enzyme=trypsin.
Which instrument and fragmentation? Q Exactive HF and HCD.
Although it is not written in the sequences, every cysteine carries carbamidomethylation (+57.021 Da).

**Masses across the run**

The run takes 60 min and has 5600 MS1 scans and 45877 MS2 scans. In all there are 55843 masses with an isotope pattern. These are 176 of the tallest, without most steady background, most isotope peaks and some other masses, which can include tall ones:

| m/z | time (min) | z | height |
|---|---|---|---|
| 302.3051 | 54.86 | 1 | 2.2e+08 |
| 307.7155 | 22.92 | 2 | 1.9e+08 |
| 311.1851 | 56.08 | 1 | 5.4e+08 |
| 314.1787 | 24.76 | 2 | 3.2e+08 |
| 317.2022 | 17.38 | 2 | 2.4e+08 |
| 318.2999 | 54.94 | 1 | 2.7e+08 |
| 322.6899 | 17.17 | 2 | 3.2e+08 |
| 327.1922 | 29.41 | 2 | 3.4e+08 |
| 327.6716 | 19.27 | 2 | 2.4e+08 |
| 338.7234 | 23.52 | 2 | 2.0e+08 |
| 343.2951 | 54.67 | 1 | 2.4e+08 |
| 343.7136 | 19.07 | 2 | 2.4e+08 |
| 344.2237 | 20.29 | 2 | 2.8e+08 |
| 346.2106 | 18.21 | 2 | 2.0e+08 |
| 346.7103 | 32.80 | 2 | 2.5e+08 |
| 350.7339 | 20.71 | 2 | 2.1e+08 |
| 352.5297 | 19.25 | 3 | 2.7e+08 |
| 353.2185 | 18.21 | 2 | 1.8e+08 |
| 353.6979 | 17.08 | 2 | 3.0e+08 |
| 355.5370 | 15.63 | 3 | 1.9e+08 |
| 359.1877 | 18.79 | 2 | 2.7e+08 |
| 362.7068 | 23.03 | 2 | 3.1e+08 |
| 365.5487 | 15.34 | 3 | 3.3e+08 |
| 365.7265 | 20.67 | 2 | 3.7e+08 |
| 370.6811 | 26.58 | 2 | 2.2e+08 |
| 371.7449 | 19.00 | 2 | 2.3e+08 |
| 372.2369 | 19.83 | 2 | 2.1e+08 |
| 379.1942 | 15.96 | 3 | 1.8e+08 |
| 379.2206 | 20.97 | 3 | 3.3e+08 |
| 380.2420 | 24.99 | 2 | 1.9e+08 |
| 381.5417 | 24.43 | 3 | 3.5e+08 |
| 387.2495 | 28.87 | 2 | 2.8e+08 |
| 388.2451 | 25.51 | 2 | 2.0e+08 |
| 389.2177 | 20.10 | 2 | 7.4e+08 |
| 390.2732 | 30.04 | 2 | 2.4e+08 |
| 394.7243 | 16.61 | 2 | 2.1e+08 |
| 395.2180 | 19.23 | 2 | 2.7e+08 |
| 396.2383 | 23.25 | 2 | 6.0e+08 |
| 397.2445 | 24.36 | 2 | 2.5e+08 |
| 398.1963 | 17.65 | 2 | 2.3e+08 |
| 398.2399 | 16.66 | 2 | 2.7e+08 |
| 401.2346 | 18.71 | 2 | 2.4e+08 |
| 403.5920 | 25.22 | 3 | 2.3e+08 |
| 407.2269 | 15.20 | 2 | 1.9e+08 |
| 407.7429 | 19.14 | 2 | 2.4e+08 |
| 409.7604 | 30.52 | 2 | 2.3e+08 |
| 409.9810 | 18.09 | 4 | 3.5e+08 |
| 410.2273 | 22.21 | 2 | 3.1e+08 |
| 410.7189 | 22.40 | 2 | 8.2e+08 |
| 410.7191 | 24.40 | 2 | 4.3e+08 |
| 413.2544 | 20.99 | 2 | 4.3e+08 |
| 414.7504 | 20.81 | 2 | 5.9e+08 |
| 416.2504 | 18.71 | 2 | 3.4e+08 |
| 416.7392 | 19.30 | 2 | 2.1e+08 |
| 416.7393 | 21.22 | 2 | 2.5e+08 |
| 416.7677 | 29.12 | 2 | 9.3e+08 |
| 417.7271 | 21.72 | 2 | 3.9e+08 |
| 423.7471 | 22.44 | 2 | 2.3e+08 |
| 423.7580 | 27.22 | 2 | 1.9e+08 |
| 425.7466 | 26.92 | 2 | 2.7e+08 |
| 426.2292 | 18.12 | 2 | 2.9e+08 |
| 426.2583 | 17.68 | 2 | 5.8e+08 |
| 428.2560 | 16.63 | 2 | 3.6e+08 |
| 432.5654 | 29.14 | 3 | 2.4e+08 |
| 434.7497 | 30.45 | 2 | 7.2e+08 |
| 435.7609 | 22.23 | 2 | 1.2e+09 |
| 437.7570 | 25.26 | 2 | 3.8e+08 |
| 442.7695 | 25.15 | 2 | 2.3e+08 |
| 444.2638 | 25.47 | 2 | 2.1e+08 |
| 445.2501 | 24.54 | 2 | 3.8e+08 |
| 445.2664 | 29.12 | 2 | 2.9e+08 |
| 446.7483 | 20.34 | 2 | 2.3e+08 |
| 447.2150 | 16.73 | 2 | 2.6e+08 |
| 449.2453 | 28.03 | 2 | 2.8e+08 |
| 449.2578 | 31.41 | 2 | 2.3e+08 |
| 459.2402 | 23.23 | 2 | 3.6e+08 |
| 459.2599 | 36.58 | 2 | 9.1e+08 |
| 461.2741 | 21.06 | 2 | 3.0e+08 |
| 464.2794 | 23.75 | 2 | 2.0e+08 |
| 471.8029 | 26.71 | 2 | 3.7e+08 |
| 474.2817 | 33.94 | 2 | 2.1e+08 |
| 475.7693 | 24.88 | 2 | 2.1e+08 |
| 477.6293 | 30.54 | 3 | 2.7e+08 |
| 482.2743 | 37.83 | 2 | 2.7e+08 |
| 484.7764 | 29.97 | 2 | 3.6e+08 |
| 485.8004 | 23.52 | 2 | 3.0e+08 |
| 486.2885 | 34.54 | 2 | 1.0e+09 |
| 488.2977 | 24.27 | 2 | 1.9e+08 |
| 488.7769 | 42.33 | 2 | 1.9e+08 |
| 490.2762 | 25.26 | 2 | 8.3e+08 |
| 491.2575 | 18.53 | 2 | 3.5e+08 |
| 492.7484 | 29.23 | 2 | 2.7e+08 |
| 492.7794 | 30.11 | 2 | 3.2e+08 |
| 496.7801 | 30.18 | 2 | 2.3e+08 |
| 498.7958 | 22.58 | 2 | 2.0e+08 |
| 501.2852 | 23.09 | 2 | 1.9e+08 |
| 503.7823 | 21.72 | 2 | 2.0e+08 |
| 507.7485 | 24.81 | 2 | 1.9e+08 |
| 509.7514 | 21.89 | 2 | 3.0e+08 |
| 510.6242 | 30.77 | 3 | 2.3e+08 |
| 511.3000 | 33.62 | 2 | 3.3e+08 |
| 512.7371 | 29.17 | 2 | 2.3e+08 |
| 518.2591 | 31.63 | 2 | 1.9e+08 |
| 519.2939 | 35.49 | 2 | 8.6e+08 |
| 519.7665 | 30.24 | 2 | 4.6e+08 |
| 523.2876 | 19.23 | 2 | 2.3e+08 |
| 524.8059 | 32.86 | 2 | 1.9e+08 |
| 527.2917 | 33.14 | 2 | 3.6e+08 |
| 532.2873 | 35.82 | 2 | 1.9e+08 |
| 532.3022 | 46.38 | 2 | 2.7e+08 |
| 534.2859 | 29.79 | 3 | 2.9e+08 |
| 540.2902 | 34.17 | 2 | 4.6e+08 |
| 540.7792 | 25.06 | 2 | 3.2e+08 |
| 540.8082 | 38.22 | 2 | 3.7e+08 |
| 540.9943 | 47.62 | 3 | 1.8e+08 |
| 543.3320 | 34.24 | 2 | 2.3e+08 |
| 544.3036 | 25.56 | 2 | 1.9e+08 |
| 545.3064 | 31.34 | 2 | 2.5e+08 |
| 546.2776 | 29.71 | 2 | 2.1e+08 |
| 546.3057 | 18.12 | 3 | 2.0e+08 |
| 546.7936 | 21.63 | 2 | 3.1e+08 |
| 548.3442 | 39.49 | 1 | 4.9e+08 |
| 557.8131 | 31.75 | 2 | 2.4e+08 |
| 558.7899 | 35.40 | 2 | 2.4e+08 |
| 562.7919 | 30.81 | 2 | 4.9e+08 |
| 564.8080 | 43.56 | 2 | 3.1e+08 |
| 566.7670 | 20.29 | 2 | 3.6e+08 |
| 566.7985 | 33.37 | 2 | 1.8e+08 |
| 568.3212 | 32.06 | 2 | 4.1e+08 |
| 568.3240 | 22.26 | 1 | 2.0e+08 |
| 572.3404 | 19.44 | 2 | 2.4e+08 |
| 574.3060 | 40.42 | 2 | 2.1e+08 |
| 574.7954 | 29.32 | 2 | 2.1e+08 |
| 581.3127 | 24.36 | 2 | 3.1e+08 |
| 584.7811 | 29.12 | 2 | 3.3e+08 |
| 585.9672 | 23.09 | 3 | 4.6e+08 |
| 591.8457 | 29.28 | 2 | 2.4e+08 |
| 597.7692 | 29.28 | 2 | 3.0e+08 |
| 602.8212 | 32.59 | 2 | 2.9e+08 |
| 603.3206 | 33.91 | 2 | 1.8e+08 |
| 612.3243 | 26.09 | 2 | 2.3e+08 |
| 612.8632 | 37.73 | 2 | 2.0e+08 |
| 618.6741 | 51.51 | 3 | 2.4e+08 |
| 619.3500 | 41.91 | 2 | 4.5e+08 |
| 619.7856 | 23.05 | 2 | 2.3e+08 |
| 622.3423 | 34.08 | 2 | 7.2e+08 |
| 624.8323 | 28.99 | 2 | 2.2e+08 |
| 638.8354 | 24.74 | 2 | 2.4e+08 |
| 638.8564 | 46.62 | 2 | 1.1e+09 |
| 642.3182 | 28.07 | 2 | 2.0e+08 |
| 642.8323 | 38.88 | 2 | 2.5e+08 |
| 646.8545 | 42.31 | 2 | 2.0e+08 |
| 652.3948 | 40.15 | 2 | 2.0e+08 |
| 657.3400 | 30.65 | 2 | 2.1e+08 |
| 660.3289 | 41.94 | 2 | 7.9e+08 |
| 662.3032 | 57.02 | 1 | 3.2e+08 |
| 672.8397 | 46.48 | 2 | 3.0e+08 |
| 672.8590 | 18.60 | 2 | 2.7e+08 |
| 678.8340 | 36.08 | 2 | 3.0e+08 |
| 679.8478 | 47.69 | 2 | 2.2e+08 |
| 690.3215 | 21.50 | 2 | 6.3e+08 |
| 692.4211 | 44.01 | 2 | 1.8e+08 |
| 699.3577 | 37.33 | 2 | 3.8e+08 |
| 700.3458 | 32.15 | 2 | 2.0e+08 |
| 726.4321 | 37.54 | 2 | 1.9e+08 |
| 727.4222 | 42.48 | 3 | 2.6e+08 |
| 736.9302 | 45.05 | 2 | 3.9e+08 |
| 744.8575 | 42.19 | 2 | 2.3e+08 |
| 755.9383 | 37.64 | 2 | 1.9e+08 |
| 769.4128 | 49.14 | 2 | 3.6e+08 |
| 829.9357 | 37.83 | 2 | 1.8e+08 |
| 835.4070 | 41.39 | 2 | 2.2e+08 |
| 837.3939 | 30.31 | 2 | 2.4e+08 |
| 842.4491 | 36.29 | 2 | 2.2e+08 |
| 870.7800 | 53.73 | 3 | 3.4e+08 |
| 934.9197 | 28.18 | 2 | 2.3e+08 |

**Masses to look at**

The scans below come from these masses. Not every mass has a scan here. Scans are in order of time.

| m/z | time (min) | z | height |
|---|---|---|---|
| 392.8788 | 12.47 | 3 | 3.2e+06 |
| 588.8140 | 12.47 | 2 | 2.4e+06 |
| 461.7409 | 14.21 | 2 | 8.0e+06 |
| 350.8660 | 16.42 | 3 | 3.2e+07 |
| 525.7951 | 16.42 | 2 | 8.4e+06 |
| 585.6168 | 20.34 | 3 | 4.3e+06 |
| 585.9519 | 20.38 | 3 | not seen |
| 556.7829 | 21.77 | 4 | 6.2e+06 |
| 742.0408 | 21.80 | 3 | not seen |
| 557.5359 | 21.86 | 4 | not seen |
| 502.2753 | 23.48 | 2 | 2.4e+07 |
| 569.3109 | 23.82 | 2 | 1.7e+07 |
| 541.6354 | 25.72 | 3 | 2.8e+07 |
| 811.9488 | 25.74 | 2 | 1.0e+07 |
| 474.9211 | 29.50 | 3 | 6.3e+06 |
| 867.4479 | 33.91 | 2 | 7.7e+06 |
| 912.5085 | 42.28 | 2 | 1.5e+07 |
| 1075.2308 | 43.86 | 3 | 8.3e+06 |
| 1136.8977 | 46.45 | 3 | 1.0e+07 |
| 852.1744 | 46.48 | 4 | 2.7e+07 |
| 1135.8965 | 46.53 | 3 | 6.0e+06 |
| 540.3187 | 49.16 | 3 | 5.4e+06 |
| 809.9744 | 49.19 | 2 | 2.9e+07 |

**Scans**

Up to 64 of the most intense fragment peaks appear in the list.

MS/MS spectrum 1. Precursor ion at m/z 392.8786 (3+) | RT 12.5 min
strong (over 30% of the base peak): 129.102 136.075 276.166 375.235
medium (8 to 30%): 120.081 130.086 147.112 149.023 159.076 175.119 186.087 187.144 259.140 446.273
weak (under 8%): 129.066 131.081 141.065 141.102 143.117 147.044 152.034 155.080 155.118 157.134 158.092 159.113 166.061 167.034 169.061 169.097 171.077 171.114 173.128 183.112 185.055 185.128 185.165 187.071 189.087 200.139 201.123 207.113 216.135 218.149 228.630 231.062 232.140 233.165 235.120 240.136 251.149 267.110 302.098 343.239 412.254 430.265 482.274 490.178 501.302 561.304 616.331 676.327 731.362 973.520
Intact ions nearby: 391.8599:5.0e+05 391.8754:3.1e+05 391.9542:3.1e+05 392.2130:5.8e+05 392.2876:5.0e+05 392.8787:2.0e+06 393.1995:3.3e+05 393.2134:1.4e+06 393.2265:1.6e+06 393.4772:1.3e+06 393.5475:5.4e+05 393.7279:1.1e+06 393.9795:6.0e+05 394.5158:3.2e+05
Top hit: KITSADDAVTR
Posterior probability: 99%
Labelled peaks:
158.092	y1-NH3
175.119	y1
259.140	y2-NH3
276.166	y2
302.098	internal ADD
343.239	b3
375.235	y3
412.254	b4-H2O
430.265	b4
446.273	y4
501.302	b5
561.304	y5
616.331	b6
676.327	y6
731.362	b7

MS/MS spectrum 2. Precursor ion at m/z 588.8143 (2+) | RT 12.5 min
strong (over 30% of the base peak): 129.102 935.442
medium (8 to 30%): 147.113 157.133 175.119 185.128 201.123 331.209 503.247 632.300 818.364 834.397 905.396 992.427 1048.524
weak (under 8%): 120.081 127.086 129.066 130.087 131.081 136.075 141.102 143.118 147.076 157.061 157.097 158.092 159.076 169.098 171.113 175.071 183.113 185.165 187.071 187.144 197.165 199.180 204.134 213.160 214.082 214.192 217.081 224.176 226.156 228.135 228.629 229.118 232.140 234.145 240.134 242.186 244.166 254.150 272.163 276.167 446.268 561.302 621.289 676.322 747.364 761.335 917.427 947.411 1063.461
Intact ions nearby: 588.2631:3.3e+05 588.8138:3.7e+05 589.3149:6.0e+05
Same neutral mass as scan 1, in a different charge state and at about the same time. The peaks in common include scan 1's y1, y2, y4, y5 and y6.
Top hit: KITSADDAVTR
Posterior probability: 99%
Labelled peaks:
158.092	y1-NH3
175.119	y1
214.192	a2
224.176	b2-H2O
242.186	b2
254.150	internal AVT-H2O
272.163	internal AVT
276.167	y2
446.268	y4
561.302	y5
676.322	y6
747.364	y7
834.397	y8
917.427	y9-H2O
935.442	y9
1048.524	y10

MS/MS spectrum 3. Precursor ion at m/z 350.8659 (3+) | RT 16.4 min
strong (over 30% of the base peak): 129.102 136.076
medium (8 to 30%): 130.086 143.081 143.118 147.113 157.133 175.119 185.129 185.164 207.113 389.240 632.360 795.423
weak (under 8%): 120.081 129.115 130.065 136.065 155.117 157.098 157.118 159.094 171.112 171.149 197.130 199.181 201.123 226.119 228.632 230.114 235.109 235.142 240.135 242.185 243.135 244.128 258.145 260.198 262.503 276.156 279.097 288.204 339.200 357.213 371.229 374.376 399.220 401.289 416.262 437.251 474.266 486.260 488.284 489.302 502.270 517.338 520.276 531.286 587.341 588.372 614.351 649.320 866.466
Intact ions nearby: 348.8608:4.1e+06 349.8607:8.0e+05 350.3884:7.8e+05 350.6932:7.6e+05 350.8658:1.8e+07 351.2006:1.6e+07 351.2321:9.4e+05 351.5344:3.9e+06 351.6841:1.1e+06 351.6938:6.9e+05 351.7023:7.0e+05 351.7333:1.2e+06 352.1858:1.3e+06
Top hit: IAAYDKLEK
Posterior probability: 99%
Labelled peaks:
129.102	y1-H2O
130.065	y2-NH3²⁺
130.086	y1-NH3
136.076	imm(Y)
143.081	internal AA
147.113	y1
157.133	a2
185.129	b2
207.113	internal AY-CO
235.109	internal AY
242.185	internal KL
243.135	internal LE
244.128	internal DK
258.145	y2-H2O
276.156	y2
279.097	internal YD
357.213	internal DKL
371.229	y3-H2O
389.240	y3
486.260	internal DKLE
517.338	y4
520.276	internal YDKL
614.351	y5-H2O
632.360	y5
795.423	y6
866.466	y7

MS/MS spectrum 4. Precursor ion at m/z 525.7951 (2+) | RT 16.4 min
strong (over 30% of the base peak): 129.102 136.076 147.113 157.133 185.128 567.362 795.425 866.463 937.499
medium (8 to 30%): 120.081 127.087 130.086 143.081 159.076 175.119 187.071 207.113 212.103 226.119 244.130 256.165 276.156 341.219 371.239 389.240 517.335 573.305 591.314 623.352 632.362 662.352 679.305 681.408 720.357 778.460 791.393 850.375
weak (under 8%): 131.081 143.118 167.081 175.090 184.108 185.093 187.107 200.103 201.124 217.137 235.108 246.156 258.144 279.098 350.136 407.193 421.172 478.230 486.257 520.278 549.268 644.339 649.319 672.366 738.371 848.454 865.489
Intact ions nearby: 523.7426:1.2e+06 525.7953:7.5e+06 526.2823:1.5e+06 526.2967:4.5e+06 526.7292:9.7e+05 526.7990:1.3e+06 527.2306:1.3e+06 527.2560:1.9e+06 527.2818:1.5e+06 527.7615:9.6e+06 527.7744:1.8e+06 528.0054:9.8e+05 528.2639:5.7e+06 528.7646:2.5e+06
The same neutral mass as scan 3, in a different charge state and at about the same time. The peaks in common include scan 3's b2, y1, y2, y3, y4, y5, y6 and y7.
Top hit: IAAYDKLEK
Posterior probability: 99%
Labelled peaks:
129.102	y1-H2O
130.086	y1-NH3
136.076	imm(Y)
143.081	internal AA
147.113	y1
157.133	a2
185.128	b2
207.113	internal AY-CO
235.108	internal AY
244.130	internal DK
256.165	b3
258.144	y2-H2O
276.156	y2
279.098	internal YD
350.136	internal AYD
389.240	y3
407.193	internal YDK
421.172	internal AAYD
478.230	internal AYDK
486.257	internal DKLE
517.335	y4
520.278	internal YDKL
632.362	y5
644.339	b6-H2O
662.352	b6
795.425	y6
848.454	y7-H2O
866.463	y7
937.499	y8

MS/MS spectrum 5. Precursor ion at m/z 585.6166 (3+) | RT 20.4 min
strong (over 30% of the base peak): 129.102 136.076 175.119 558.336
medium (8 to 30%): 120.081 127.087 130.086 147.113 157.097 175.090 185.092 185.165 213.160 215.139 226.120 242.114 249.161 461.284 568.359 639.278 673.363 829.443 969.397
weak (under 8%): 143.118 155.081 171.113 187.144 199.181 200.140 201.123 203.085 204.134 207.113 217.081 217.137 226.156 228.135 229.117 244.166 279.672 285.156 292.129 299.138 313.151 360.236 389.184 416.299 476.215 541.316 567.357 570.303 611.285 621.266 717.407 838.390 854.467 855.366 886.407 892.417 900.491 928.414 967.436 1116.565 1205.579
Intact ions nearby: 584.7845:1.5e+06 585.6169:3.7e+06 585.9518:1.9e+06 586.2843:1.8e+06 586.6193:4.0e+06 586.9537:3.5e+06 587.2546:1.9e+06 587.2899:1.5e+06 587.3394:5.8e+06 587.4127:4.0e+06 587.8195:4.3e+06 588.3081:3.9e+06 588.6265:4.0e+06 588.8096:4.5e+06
Top hit: SPGAYYSENIDPTGKR
Posterior probability: 99%
Labelled peaks:
127.087	internal PG-CO
136.076	imm(Y)
155.081	internal PG
157.097	a2
175.119	y1
185.092	b2
200.140	internal NI-CO
201.123	internal ID-CO
217.081	internal SE
226.120	internal PGA
228.135	internal NI
229.117	internal ID
242.114	b3
279.672	y5²⁺
285.156	a4
292.129	internal GAY
313.151	b4
360.236	y3
389.184	internal PGAY
461.284	y4
476.215	b5
558.336	y5
611.285	a6
621.266	b6-H2O
639.278	b6
673.363	y6
900.491	y8
969.397	b9
1116.565	y10

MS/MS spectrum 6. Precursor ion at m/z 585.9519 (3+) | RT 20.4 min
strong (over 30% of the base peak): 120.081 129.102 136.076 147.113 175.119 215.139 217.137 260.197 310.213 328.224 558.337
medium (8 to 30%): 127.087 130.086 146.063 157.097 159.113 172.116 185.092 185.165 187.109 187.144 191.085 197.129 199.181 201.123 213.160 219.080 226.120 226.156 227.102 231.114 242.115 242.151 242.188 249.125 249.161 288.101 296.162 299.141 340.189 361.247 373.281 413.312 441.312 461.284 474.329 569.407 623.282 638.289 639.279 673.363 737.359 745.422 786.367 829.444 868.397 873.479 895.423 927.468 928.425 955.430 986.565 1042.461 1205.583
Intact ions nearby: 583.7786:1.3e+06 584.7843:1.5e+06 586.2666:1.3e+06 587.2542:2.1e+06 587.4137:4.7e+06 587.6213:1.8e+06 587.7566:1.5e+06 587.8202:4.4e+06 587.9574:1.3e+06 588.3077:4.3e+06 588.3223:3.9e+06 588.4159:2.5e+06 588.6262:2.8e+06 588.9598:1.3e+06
Top hit: SPGAYYSENIDPTGKR with an M+1 precursor
Posterior probability: 85%
Other possibilities: another sequence or form (confidence 15%)
Labelled peaks:
136.076	imm(Y)
157.097	a2
175.119	y1
185.092	b2
226.120	internal PGA
242.115	b3
461.284	y4
558.337	y5
639.279	b6
673.363	y6

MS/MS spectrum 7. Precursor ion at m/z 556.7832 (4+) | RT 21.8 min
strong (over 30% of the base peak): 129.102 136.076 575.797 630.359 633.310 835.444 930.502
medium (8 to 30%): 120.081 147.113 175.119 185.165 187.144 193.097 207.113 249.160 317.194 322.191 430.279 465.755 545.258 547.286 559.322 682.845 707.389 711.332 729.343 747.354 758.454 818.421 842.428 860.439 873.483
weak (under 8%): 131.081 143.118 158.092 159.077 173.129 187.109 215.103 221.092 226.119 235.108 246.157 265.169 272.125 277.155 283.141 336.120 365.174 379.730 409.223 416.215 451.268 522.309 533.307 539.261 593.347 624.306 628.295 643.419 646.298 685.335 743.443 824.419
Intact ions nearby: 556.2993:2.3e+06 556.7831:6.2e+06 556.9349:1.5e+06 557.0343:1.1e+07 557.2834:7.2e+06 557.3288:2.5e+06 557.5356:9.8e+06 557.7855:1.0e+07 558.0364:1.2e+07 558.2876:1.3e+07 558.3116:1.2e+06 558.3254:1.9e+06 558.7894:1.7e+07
Top hit: ASKEETTIVDGYGDKAEIAAR
Posterior probability: 99%
Labelled peaks:
131.081	a2
136.076	imm(Y)
158.092	y1-NH3
159.077	b2
175.119	y1
187.109	internal VD-CO
193.097	internal GY-CO
215.103	internal VD
221.092	internal GY
246.157	y2
272.125	internal VDG
317.194	y3
336.120	internal DGY
365.174	b7-H2O²⁺
379.730	y7²⁺
416.215	b4
430.279	y4
465.755	y9²⁺
545.258	b5
547.286	y10²⁺
559.322	y5
575.797	y11²⁺
624.306	y12-H2O²⁺
628.295	b6-H2O
630.359	y6
633.310	y12²⁺
682.845	y13²⁺
729.343	b7-H2O
747.354	b7
758.454	y7
842.428	b8-H2O
860.439	b8
873.483	y8
930.502	y9

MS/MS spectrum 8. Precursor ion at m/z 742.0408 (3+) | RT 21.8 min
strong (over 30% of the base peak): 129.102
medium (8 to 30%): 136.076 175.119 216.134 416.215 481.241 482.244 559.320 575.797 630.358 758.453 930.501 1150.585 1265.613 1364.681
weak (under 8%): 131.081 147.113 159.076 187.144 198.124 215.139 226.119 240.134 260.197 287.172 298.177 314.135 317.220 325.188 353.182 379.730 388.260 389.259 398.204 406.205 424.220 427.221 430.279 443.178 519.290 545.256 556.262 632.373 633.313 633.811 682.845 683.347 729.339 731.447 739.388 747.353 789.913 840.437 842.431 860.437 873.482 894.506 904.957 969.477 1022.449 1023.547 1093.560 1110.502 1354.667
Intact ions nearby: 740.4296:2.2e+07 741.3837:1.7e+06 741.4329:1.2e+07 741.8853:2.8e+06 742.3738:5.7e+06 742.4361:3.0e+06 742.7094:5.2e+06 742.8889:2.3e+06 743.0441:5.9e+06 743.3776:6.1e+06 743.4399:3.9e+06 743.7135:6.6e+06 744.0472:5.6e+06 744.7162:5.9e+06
The same neutral mass as scan 7, in a different charge state and at about the same time. Shared peaks include that scan's y6, y7, y7²⁺, y8, y9, y11²⁺, y12²⁺ and y13²⁺.
Top hit: ASKEETTIVDGYGDKAEIAAR
Posterior probability: 99%
Labelled peaks:
131.081	a2
136.076	imm(Y)
159.076	b2
175.119	y1
187.144	internal TI-CO
198.124	internal SK-H2O
215.139	internal TI
216.134	internal SK
287.172	b3
379.730	y7²⁺
398.204	b4-H2O
416.215	b4
430.279	y4
545.256	b5
559.320	y5
575.797	y11²⁺
630.358	y6
633.313	y12²⁺
633.811	y12²⁺ 13C
682.845	y13²⁺
683.347	y13²⁺ 13C
729.339	b7-H2O
739.388	y14²⁺
747.353	b7
758.453	y7
789.913	y15²⁺
840.437	y16²⁺
842.431	b8-H2O
860.437	b8
873.482	y8
904.957	y17²⁺
930.501	y9
969.477	y18²⁺
1093.560	y10
1150.585	y11
1265.613	y12
1364.681	y13

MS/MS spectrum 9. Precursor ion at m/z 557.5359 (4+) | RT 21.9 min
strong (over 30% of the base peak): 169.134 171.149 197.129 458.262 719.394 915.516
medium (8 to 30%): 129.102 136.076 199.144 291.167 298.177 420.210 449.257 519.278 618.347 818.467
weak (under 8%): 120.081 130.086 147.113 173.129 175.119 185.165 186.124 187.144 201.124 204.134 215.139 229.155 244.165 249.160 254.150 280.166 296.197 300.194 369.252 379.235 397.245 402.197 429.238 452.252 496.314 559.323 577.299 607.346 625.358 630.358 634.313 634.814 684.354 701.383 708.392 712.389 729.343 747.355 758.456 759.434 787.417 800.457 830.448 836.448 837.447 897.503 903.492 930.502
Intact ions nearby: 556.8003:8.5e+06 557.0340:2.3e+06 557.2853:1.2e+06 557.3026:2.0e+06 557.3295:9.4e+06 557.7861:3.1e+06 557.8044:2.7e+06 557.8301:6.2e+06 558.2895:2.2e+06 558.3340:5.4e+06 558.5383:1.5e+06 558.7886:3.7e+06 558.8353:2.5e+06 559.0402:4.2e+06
Top hit: ASKEETTIVDGYGDKAEIAAR with an M+3 precursor
Posterior probability: 85%
Other possibilities: another sequence or form (confidence 15%)
Labelled peaks:
136.076	imm(Y)
175.119	y1
280.166	y5²⁺
559.323	y5
630.358	y6
729.343	b7-H2O
747.355	b7
758.456	y7
930.502	y9

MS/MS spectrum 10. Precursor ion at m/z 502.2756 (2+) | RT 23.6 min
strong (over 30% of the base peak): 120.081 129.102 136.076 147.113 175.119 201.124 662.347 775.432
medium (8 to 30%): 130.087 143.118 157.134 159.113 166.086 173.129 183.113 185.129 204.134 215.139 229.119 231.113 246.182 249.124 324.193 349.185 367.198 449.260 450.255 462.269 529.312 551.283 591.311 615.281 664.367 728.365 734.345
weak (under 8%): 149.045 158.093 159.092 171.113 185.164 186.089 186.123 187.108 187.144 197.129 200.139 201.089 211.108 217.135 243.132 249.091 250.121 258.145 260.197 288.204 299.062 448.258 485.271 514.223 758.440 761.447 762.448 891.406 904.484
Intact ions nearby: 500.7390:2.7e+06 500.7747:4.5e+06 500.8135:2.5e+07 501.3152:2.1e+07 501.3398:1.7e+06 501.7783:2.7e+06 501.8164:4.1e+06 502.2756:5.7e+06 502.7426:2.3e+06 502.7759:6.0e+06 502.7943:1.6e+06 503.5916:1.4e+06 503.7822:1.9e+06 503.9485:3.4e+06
Top hit: EVLAELSSR
Posterior probability: 95%
Labelled peaks:
158.093	y1-NH3
175.119	y1
201.124	a2
211.108	b2-H2O
229.119	b2
324.193	b3-H2O
349.185	y3
462.269	y4
591.311	y5
662.347	y6
775.432	y7

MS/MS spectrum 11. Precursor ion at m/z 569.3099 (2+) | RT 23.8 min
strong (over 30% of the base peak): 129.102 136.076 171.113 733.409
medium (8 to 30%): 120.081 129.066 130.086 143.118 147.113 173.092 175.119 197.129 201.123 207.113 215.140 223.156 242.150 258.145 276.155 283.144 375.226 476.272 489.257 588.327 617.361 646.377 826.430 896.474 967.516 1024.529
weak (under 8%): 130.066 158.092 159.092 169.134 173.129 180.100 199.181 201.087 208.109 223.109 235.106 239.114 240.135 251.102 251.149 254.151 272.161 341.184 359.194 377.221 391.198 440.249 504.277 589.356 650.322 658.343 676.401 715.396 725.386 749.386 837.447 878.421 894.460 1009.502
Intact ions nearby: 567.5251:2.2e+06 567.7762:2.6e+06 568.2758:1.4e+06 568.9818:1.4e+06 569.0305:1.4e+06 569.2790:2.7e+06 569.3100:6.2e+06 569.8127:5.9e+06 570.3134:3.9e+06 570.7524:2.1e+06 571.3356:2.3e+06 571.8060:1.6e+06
Top hit: IGAFGREM(ox)LK
Posterior probability: 98%
Labelled peaks:
120.081	imm(F)
129.102	y1-H2O
130.086	y1-NH3
143.118	a2
147.113	y1
171.113	b2
242.150	b3
749.386	y6
878.421	b8
896.474	y7
967.516	y8
1024.529	y9

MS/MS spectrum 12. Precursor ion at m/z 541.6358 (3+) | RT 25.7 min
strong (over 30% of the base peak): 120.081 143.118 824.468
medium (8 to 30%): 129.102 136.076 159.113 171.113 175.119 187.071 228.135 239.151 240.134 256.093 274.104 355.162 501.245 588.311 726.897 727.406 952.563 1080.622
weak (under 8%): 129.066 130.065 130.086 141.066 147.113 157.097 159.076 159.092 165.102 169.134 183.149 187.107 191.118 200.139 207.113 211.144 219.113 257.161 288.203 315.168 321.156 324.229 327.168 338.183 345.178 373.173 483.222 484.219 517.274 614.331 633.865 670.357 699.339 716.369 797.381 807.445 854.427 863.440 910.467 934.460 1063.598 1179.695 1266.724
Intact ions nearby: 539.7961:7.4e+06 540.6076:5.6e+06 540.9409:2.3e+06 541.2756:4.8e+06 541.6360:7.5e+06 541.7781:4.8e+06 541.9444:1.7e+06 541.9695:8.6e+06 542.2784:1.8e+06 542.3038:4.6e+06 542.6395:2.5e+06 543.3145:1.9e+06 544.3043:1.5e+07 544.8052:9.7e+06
Top hit: AVGESVQKPLLYYR
Posterior probability: 99%
Labelled peaks:
129.102	internal VG-CO
136.076	imm(Y)
143.118	a2
157.097	internal VG
159.076	internal GE-CO
159.113	internal SV-CO
171.113	b2
175.119	y1
183.149	internal PL-CO
187.071	internal GE
187.107	internal SV
200.139	a3
211.144	internal PL
228.135	b3
256.093	internal GES-H2O
257.161	internal QK
274.104	internal GES
315.168	internal SVQ
321.156	y2-NH3
324.229	internal PLL
338.183	y2
373.173	internal VGES
484.219	y3-NH3
501.245	y3
614.331	y4
633.865	y10²⁺
726.897	y12²⁺
807.445	y6-NH3
824.468	y6
952.563	y7
1063.598	y8-NH3
1080.622	y8
1179.695	y9
1266.724	y10
Apparently also in the isolation window: FAFQAEVNR, 2+, precursor 541.28. Ions: b2 219.113, y4 517.274, y5 588.311, y6 716.369, y7 863.440

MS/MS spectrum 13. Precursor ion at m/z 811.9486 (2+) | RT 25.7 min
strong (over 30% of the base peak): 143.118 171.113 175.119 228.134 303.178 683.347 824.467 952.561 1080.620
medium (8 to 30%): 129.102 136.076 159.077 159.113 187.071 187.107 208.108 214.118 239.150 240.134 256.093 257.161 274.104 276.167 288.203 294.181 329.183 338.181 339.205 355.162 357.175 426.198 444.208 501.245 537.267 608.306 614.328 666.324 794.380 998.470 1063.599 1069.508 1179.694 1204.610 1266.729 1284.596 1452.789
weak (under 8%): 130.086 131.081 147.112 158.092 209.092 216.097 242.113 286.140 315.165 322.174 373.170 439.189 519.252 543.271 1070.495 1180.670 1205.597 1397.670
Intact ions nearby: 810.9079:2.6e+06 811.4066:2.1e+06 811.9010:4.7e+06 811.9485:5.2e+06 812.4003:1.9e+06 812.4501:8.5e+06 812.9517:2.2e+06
The same neutral mass as scan 12, in a different charge state and at about the same time. Shared peaks include that scan's y2, y3, y4, y6, y7, y8, y9 and y10.
Top hit: AVGESVQKPLLYYR
Posterior probability: 99%
Labelled peaks:
136.076	imm(Y)
143.118	a2
158.092	y1-NH3
159.077	internal GE-CO
159.113	internal SV-CO
171.113	b2
175.119	y1
187.071	internal GE
187.107	internal SV
228.134	b3
256.093	internal GES-H2O
257.161	internal QK
274.104	internal GES
286.140	internal VGE
315.165	internal SVQ
329.183	a4
338.181	y2
357.175	b4
373.170	internal VGES
426.198	b5-H2O
444.208	b5
501.245	y3
543.271	b6
614.328	y4
824.467	y6
952.561	y7
1063.599	y8-NH3
1080.620	y8
1179.694	y9
1266.729	y10
1452.789	y12
Apparently also in the isolation window: QPISQAWEPPADAGR, 2+, precursor 811.90. Ions: y3 303.178, b3 339.205, y7 683.347, y9 998.470, y10 1069.508, b11 1205.597, y12 1284.596

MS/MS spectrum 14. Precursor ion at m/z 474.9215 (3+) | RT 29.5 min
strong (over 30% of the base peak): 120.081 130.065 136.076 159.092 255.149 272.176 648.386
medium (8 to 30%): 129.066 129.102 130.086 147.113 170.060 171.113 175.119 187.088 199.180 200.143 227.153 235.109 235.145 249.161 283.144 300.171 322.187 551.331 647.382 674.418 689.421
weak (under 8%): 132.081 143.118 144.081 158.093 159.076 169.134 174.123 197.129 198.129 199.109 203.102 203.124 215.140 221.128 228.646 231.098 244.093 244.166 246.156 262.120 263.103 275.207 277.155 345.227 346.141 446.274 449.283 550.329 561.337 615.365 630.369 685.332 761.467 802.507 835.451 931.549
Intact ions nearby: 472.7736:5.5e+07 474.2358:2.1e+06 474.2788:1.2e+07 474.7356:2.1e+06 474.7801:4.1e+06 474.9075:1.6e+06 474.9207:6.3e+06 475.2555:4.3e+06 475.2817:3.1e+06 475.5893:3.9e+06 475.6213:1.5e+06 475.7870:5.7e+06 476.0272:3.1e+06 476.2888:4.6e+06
Top hit: GADFTEIAETIKK
Posterior probability: 90%
Labelled peaks:
120.081	imm(F)
129.066	b2
129.102	y1-H2O
130.086	y1-NH3
147.113	y1
244.093	b3
275.207	y2
689.421	y6
802.507	y7
931.549	y8

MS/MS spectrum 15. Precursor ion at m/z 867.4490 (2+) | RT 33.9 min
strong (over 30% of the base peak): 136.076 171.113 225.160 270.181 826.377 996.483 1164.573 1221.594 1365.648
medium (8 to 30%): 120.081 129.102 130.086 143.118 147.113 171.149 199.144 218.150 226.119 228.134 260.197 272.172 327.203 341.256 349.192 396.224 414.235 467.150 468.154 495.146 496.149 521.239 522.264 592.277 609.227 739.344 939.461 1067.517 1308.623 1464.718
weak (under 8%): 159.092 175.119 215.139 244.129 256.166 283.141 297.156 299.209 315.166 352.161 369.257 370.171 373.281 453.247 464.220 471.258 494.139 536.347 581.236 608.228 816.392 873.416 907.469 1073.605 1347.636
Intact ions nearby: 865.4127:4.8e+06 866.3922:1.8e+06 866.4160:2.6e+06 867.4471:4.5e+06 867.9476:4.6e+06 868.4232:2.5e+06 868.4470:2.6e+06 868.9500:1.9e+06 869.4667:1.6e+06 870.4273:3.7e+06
Top hit: VAVVGSGPAGLSFAGDMAK
Posterior probability: 99%
Labelled peaks:
120.081	imm(F)
129.102	y1-H2O
130.086	y1-NH3
143.118	a2
147.113	y1
171.113	b2
171.149	internal VV-CO
199.144	internal VV
218.150	y2
226.119	internal GPA
244.129	internal VGS
256.166	internal VVG
270.181	b3
283.141	internal GPAG
327.203	internal AVVG
349.192	y3
464.220	y4
521.239	y5
592.277	y6
739.344	y7
826.377	y8
939.461	y9
996.483	y10
1067.517	y11
1164.573	y12
1221.594	y13
1308.623	y14
1347.636	y15-H2O
1365.648	y15
1464.718	y16

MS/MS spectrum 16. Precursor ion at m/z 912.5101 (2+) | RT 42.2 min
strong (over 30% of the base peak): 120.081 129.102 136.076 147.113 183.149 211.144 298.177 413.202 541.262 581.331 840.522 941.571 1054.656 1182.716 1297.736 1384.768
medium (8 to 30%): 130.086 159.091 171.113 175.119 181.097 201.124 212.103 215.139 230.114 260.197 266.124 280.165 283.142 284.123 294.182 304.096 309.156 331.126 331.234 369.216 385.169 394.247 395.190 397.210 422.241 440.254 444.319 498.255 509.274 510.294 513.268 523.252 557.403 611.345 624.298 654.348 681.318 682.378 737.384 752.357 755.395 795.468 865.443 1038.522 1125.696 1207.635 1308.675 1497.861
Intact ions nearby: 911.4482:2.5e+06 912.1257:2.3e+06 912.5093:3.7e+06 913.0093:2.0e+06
Top hit: AGTPLSDGAITPADILAIK
Posterior probability: 99%
Labelled peaks:
129.102	y1-H2O
130.086	y1-NH3
147.113	y1
183.149	internal PL-CO
201.124	internal LS
211.144	internal PL
212.103	b3-H2O
215.139	internal IT
230.114	b3
260.197	y2
280.165	internal PLS-H2O
284.123	internal PAD
298.177	internal PLS
309.156	b4-H2O
331.126	internal SDGA
331.234	y3
369.216	internal GTPL
397.210	internal PADI
413.202	internal PLSD
422.241	b5-H2O
440.254	b5
444.319	y4
509.274	b6-H2O
510.294	internal PADIL
541.262	internal PLSDGA
557.403	y5
581.331	internal PADILA
624.298	b7-H2O
681.318	b8-H2O
752.357	b9-H2O
840.522	y8
865.443	b10-H2O
941.571	y9
1054.656	y10
1125.696	y11
1182.716	y12
1297.736	y13
1384.768	y14
1497.861	y15

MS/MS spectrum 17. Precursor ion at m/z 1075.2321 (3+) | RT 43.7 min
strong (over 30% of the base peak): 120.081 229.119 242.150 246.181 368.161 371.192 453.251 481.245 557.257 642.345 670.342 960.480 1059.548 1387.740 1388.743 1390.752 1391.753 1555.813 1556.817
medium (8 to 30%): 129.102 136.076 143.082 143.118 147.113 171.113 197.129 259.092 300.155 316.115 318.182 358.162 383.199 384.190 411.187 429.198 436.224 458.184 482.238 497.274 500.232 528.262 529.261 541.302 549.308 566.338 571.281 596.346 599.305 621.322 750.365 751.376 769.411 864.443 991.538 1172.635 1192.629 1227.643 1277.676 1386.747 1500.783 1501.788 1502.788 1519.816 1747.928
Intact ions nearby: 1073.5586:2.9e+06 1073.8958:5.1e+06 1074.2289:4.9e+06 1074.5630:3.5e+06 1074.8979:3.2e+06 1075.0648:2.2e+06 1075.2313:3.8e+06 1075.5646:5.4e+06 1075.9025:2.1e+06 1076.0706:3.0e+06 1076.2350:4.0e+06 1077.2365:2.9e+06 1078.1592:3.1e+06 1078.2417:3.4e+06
Top hit: no reliable match

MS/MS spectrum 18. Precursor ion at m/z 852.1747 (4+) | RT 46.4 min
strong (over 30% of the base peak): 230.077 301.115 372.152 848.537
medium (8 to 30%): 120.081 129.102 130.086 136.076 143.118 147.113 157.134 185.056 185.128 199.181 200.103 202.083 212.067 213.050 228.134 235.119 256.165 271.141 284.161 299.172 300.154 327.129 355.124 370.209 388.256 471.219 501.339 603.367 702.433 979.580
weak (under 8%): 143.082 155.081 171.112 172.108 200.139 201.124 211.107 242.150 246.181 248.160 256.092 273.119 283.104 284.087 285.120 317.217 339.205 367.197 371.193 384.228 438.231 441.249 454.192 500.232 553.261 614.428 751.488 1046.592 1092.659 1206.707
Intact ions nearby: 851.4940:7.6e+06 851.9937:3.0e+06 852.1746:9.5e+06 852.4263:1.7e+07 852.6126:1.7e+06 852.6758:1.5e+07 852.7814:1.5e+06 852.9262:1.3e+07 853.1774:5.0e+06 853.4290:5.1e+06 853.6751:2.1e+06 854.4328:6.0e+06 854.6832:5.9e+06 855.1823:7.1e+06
Top hit: DNAAVQAALADLEAACKDENENLMPHILAAVK
Posterior probability: 90%
Labelled peaks:
129.102	y1-H2O
130.086	y1-NH3
143.082	internal AA
143.118	internal AV-CO
147.113	y1
157.134	internal AL-CO
171.112	internal AV
172.108	internal QA-CO
185.128	internal AL
200.103	internal QA
200.139	internal VQ-CO
202.083	a2
212.067	b2-H2O
213.050	b2-NH3
228.134	internal VQ
230.077	b2
235.119	internal PH
242.150	internal AAV
246.181	y2
256.165	internal AAL
271.141	internal QAA
273.119	a3
283.104	b3-H2O
284.087	b3-NH3
299.172	internal AVQ
300.154	internal LAD
301.115	b3
317.217	y3
355.124	b4-NH3
370.209	internal AAVQ
371.193	internal ALAD
372.152	b4
384.228	internal QAAL
388.256	y4
454.192	b5-NH3
471.219	b5
501.339	y5
614.428	y6
751.488	y7
848.537	y8
979.580	y9
1092.659	y10
1206.707	y11

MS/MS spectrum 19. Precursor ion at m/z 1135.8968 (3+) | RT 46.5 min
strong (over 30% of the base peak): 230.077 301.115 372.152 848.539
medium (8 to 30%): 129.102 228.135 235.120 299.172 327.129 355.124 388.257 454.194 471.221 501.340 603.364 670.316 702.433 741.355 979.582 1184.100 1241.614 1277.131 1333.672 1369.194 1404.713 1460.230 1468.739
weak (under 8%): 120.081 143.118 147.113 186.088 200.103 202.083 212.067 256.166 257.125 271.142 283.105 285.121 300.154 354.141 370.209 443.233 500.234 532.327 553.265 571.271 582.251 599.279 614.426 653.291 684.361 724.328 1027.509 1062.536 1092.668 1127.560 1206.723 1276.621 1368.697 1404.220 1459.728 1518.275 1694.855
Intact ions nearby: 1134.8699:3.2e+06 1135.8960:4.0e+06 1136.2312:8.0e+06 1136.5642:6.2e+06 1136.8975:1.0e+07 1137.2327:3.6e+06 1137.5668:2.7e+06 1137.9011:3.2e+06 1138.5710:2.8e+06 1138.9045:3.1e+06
Same neutral mass as scan 18, at another charge and at about the same time. Shared peaks include scan 18's b5, y1, y4, y5, y6, y8, y9 and y10.
Top hit: DNAAVQAALADLEAACKDENENLMPHILAAVK
Posterior probability: 99%
Labelled peaks:
129.102	y1-H2O
147.113	y1
186.088	internal NA
200.103	internal QA
202.083	a2
212.067	b2-H2O
228.135	internal VQ
230.077	b2
235.120	internal PH
256.166	internal AAL
257.125	internal NAA
271.142	internal QAA
283.105	b3-H2O
299.172	internal AVQ
300.154	internal LAD
301.115	b3
354.141	b4-H2O
355.124	b4-NH3
370.209	internal AAVQ
372.152	b4
388.257	y4
454.194	b5-NH3
471.221	b5
501.340	y5
532.327	internal PHILA
582.251	b6-NH3
599.279	b6
603.364	internal PHILAA
614.426	y6
653.291	b7-NH3
670.316	b7
724.328	b8-NH3
741.355	b8
848.539	y8
979.582	y9
1062.536	y19²⁺
1092.668	y10
1276.621	y23²⁺
1277.131	y23²⁺ 13C
1368.697	y25²⁺
1369.194	y25²⁺ 13C
1404.220	y26²⁺
1459.728	y27-NH3²⁺
1460.230	y27-NH3²⁺ 13C

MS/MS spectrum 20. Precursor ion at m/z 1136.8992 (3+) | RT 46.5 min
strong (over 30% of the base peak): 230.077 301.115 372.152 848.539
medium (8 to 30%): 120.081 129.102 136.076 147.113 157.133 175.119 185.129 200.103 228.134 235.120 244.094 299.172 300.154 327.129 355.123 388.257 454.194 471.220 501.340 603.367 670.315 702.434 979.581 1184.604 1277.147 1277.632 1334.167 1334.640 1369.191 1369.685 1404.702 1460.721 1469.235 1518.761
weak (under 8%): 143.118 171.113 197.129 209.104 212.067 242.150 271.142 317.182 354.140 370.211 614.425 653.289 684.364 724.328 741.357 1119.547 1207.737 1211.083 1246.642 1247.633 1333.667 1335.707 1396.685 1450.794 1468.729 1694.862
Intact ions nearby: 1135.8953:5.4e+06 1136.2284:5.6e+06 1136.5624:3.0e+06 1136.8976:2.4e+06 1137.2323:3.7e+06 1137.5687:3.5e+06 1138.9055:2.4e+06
Top hit: DNAAVQAALADLEAACKDEN(deam)ENLMPHILAAVK with an M+2 precursor
Posterior probability: 50%
Other possibilities: DNAAVQAALADLEAACKDENEN(deam)LMPHILAAVK with an M+2 precursor (confidence 35%)
Labelled peaks under the best match:
129.102	y1-H2O
143.118	internal AV-CO
147.113	y1
157.133	internal AL-CO
171.113	internal AV
185.129	internal AL
200.103	internal QA
212.067	b2-H2O
228.134	internal VQ
230.077	b2
235.120	internal PH
242.150	internal AAV
244.094	internal EN
271.142	internal QAA
299.172	internal AVQ
300.154	internal LAD
301.115	b3
354.140	b4-H2O
355.123	b4-NH3
370.211	internal AAVQ
372.152	b4
388.257	y4
454.194	b5-NH3
471.220	b5
501.340	y5
603.367	internal PHILAA
614.425	y6
653.289	b7-NH3
670.315	b7
724.328	b8-NH3
741.357	b8
848.539	y8
979.581	y9
1333.667	y24²⁺
1334.167	y24²⁺ 13C
1369.191	y25²⁺
1369.685	y25²⁺ 13C
1404.702	y26²⁺
1450.794	y13
1468.729	y27²⁺
1469.235	y27²⁺ 13C
1694.862	y15

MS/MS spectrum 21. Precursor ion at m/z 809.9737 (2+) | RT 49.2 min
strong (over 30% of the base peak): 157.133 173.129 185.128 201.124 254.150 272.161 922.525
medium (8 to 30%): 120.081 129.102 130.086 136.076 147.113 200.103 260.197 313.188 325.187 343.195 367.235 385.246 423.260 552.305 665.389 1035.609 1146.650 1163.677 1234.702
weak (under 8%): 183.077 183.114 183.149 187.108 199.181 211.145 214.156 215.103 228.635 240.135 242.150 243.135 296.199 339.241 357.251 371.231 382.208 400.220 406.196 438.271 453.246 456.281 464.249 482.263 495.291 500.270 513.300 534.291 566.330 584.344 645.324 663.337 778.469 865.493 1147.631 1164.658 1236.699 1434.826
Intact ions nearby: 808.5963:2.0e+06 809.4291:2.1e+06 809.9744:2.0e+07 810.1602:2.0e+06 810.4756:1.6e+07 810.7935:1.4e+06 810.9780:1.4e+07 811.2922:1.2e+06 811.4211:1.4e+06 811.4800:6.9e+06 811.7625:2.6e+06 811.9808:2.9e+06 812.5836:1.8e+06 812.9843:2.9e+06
Top hit: AISIAQLGSIIEYLK
Posterior probability: 99%
Labelled peaks:
129.102	y1-H2O
130.086	y1-NH3
136.076	imm(Y)
147.113	y1
157.133	a2
173.129	internal IS-CO
183.114	internal IS-H2O
185.128	b2
200.103	internal AQ
201.124	internal IS
214.156	internal QL-CO
242.150	internal QL
243.135	internal IE
254.150	b3-H2O
260.197	y2
272.161	b3
313.188	internal IAQ
357.251	a4
367.235	b4-H2O
371.231	internal LGSI
385.246	b4
400.220	internal SIAQ
406.196	internal IEY
423.260	y3
438.271	b5-H2O
453.246	y8-NH3²⁺
456.281	b5
534.291	y4-H2O
552.305	y4
566.330	b6-H2O
584.344	b6
665.389	y5
778.469	y6
865.493	y7
922.525	y8
1035.609	y9
1146.650	y10-NH3
1163.677	y10
1234.702	y11
1434.826	y13

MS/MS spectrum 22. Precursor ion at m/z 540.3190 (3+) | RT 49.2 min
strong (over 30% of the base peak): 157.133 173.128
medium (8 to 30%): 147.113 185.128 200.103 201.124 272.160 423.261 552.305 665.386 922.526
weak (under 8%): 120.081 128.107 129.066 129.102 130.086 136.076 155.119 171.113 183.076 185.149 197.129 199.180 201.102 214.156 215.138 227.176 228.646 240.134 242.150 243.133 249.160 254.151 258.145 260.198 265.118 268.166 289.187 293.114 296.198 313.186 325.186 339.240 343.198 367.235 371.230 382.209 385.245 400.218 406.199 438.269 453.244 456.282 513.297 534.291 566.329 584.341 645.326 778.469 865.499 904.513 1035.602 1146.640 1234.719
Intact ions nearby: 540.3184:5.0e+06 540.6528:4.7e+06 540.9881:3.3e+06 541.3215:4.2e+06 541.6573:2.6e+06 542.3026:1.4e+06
The same neutral mass as scan 21, in a different charge state and at about the same time. Recurring here: that scan's y3, y4, y5, y6, y7, y8, y9 and y11.
Top hit: AISIAQLGSIIEYLK
Posterior probability: 99%
Labelled peaks:
129.102	y1-H2O
130.086	y1-NH3
136.076	imm(Y)
147.113	y1
157.133	a2
171.113	internal LG
173.128	internal IS-CO
185.128	b2
199.180	internal II-CO
200.103	internal AQ
201.124	internal IS
214.156	internal QL-CO
215.138	internal IE-CO
227.176	internal II
240.134	internal LGS-H2O
242.150	internal QL
243.133	internal IE
254.151	b3-H2O
258.145	internal LGS
260.198	y2
265.118	internal EY-CO
272.160	b3
293.114	internal EY
313.186	internal IAQ
367.235	b4-H2O
371.230	internal LGSI
385.245	b4
400.218	internal SIAQ
406.199	internal IEY
423.261	y3
438.269	b5-H2O
456.282	b5
534.291	y4-H2O
552.305	y4
566.329	b6-H2O
584.341	b6
665.386	y5
778.469	y6
865.499	y7
904.513	y8-H2O
922.526	y8
1035.602	y9
1146.640	y10-NH3
1234.719	y11

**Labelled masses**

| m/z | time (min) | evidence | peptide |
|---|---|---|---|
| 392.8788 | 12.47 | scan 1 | KITSADDAVTR |
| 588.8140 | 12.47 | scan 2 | KITSADDAVTR |
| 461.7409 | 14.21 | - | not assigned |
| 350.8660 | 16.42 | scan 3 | IAAYDKLEK |
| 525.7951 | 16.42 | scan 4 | IAAYDKLEK |
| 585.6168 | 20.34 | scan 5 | SPGAYYSENIDPTGKR |
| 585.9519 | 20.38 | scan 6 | SPGAYYSENIDPTGKR with an M+1 precursor |
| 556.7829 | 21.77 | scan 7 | ASKEETTIVDGYGDKAEIAAR |
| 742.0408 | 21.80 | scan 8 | ASKEETTIVDGYGDKAEIAAR |
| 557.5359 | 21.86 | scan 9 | ASKEETTIVDGYGDKAEIAAR with an M+3 precursor |
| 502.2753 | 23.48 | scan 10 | EVLAELSSR |
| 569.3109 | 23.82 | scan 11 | IGAFGREM(ox)LK |
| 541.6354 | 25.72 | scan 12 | AVGESVQKPLLYYR |
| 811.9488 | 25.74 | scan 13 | AVGESVQKPLLYYR |
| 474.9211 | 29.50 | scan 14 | GADFTEIAETIKK |
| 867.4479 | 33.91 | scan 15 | VAVVGSGPAGLSFAGDMAK |
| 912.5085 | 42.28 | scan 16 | AGTPLSDGAITPADILAIK |
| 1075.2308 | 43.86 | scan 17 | not assigned |
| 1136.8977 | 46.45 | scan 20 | DNAAVQAALADLEAACKDEN(deam)ENLMPHILAAVK with an M+2 precursor (uncertain) |
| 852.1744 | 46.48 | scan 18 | DNAAVQAALADLEAACKDENENLMPHILAAVK |
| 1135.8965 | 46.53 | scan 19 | DNAAVQAALADLEAACKDENENLMPHILAAVK |
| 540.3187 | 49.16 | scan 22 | AISIAQLGSIIEYLK |
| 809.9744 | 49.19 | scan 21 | AISIAQLGSIIEYLK |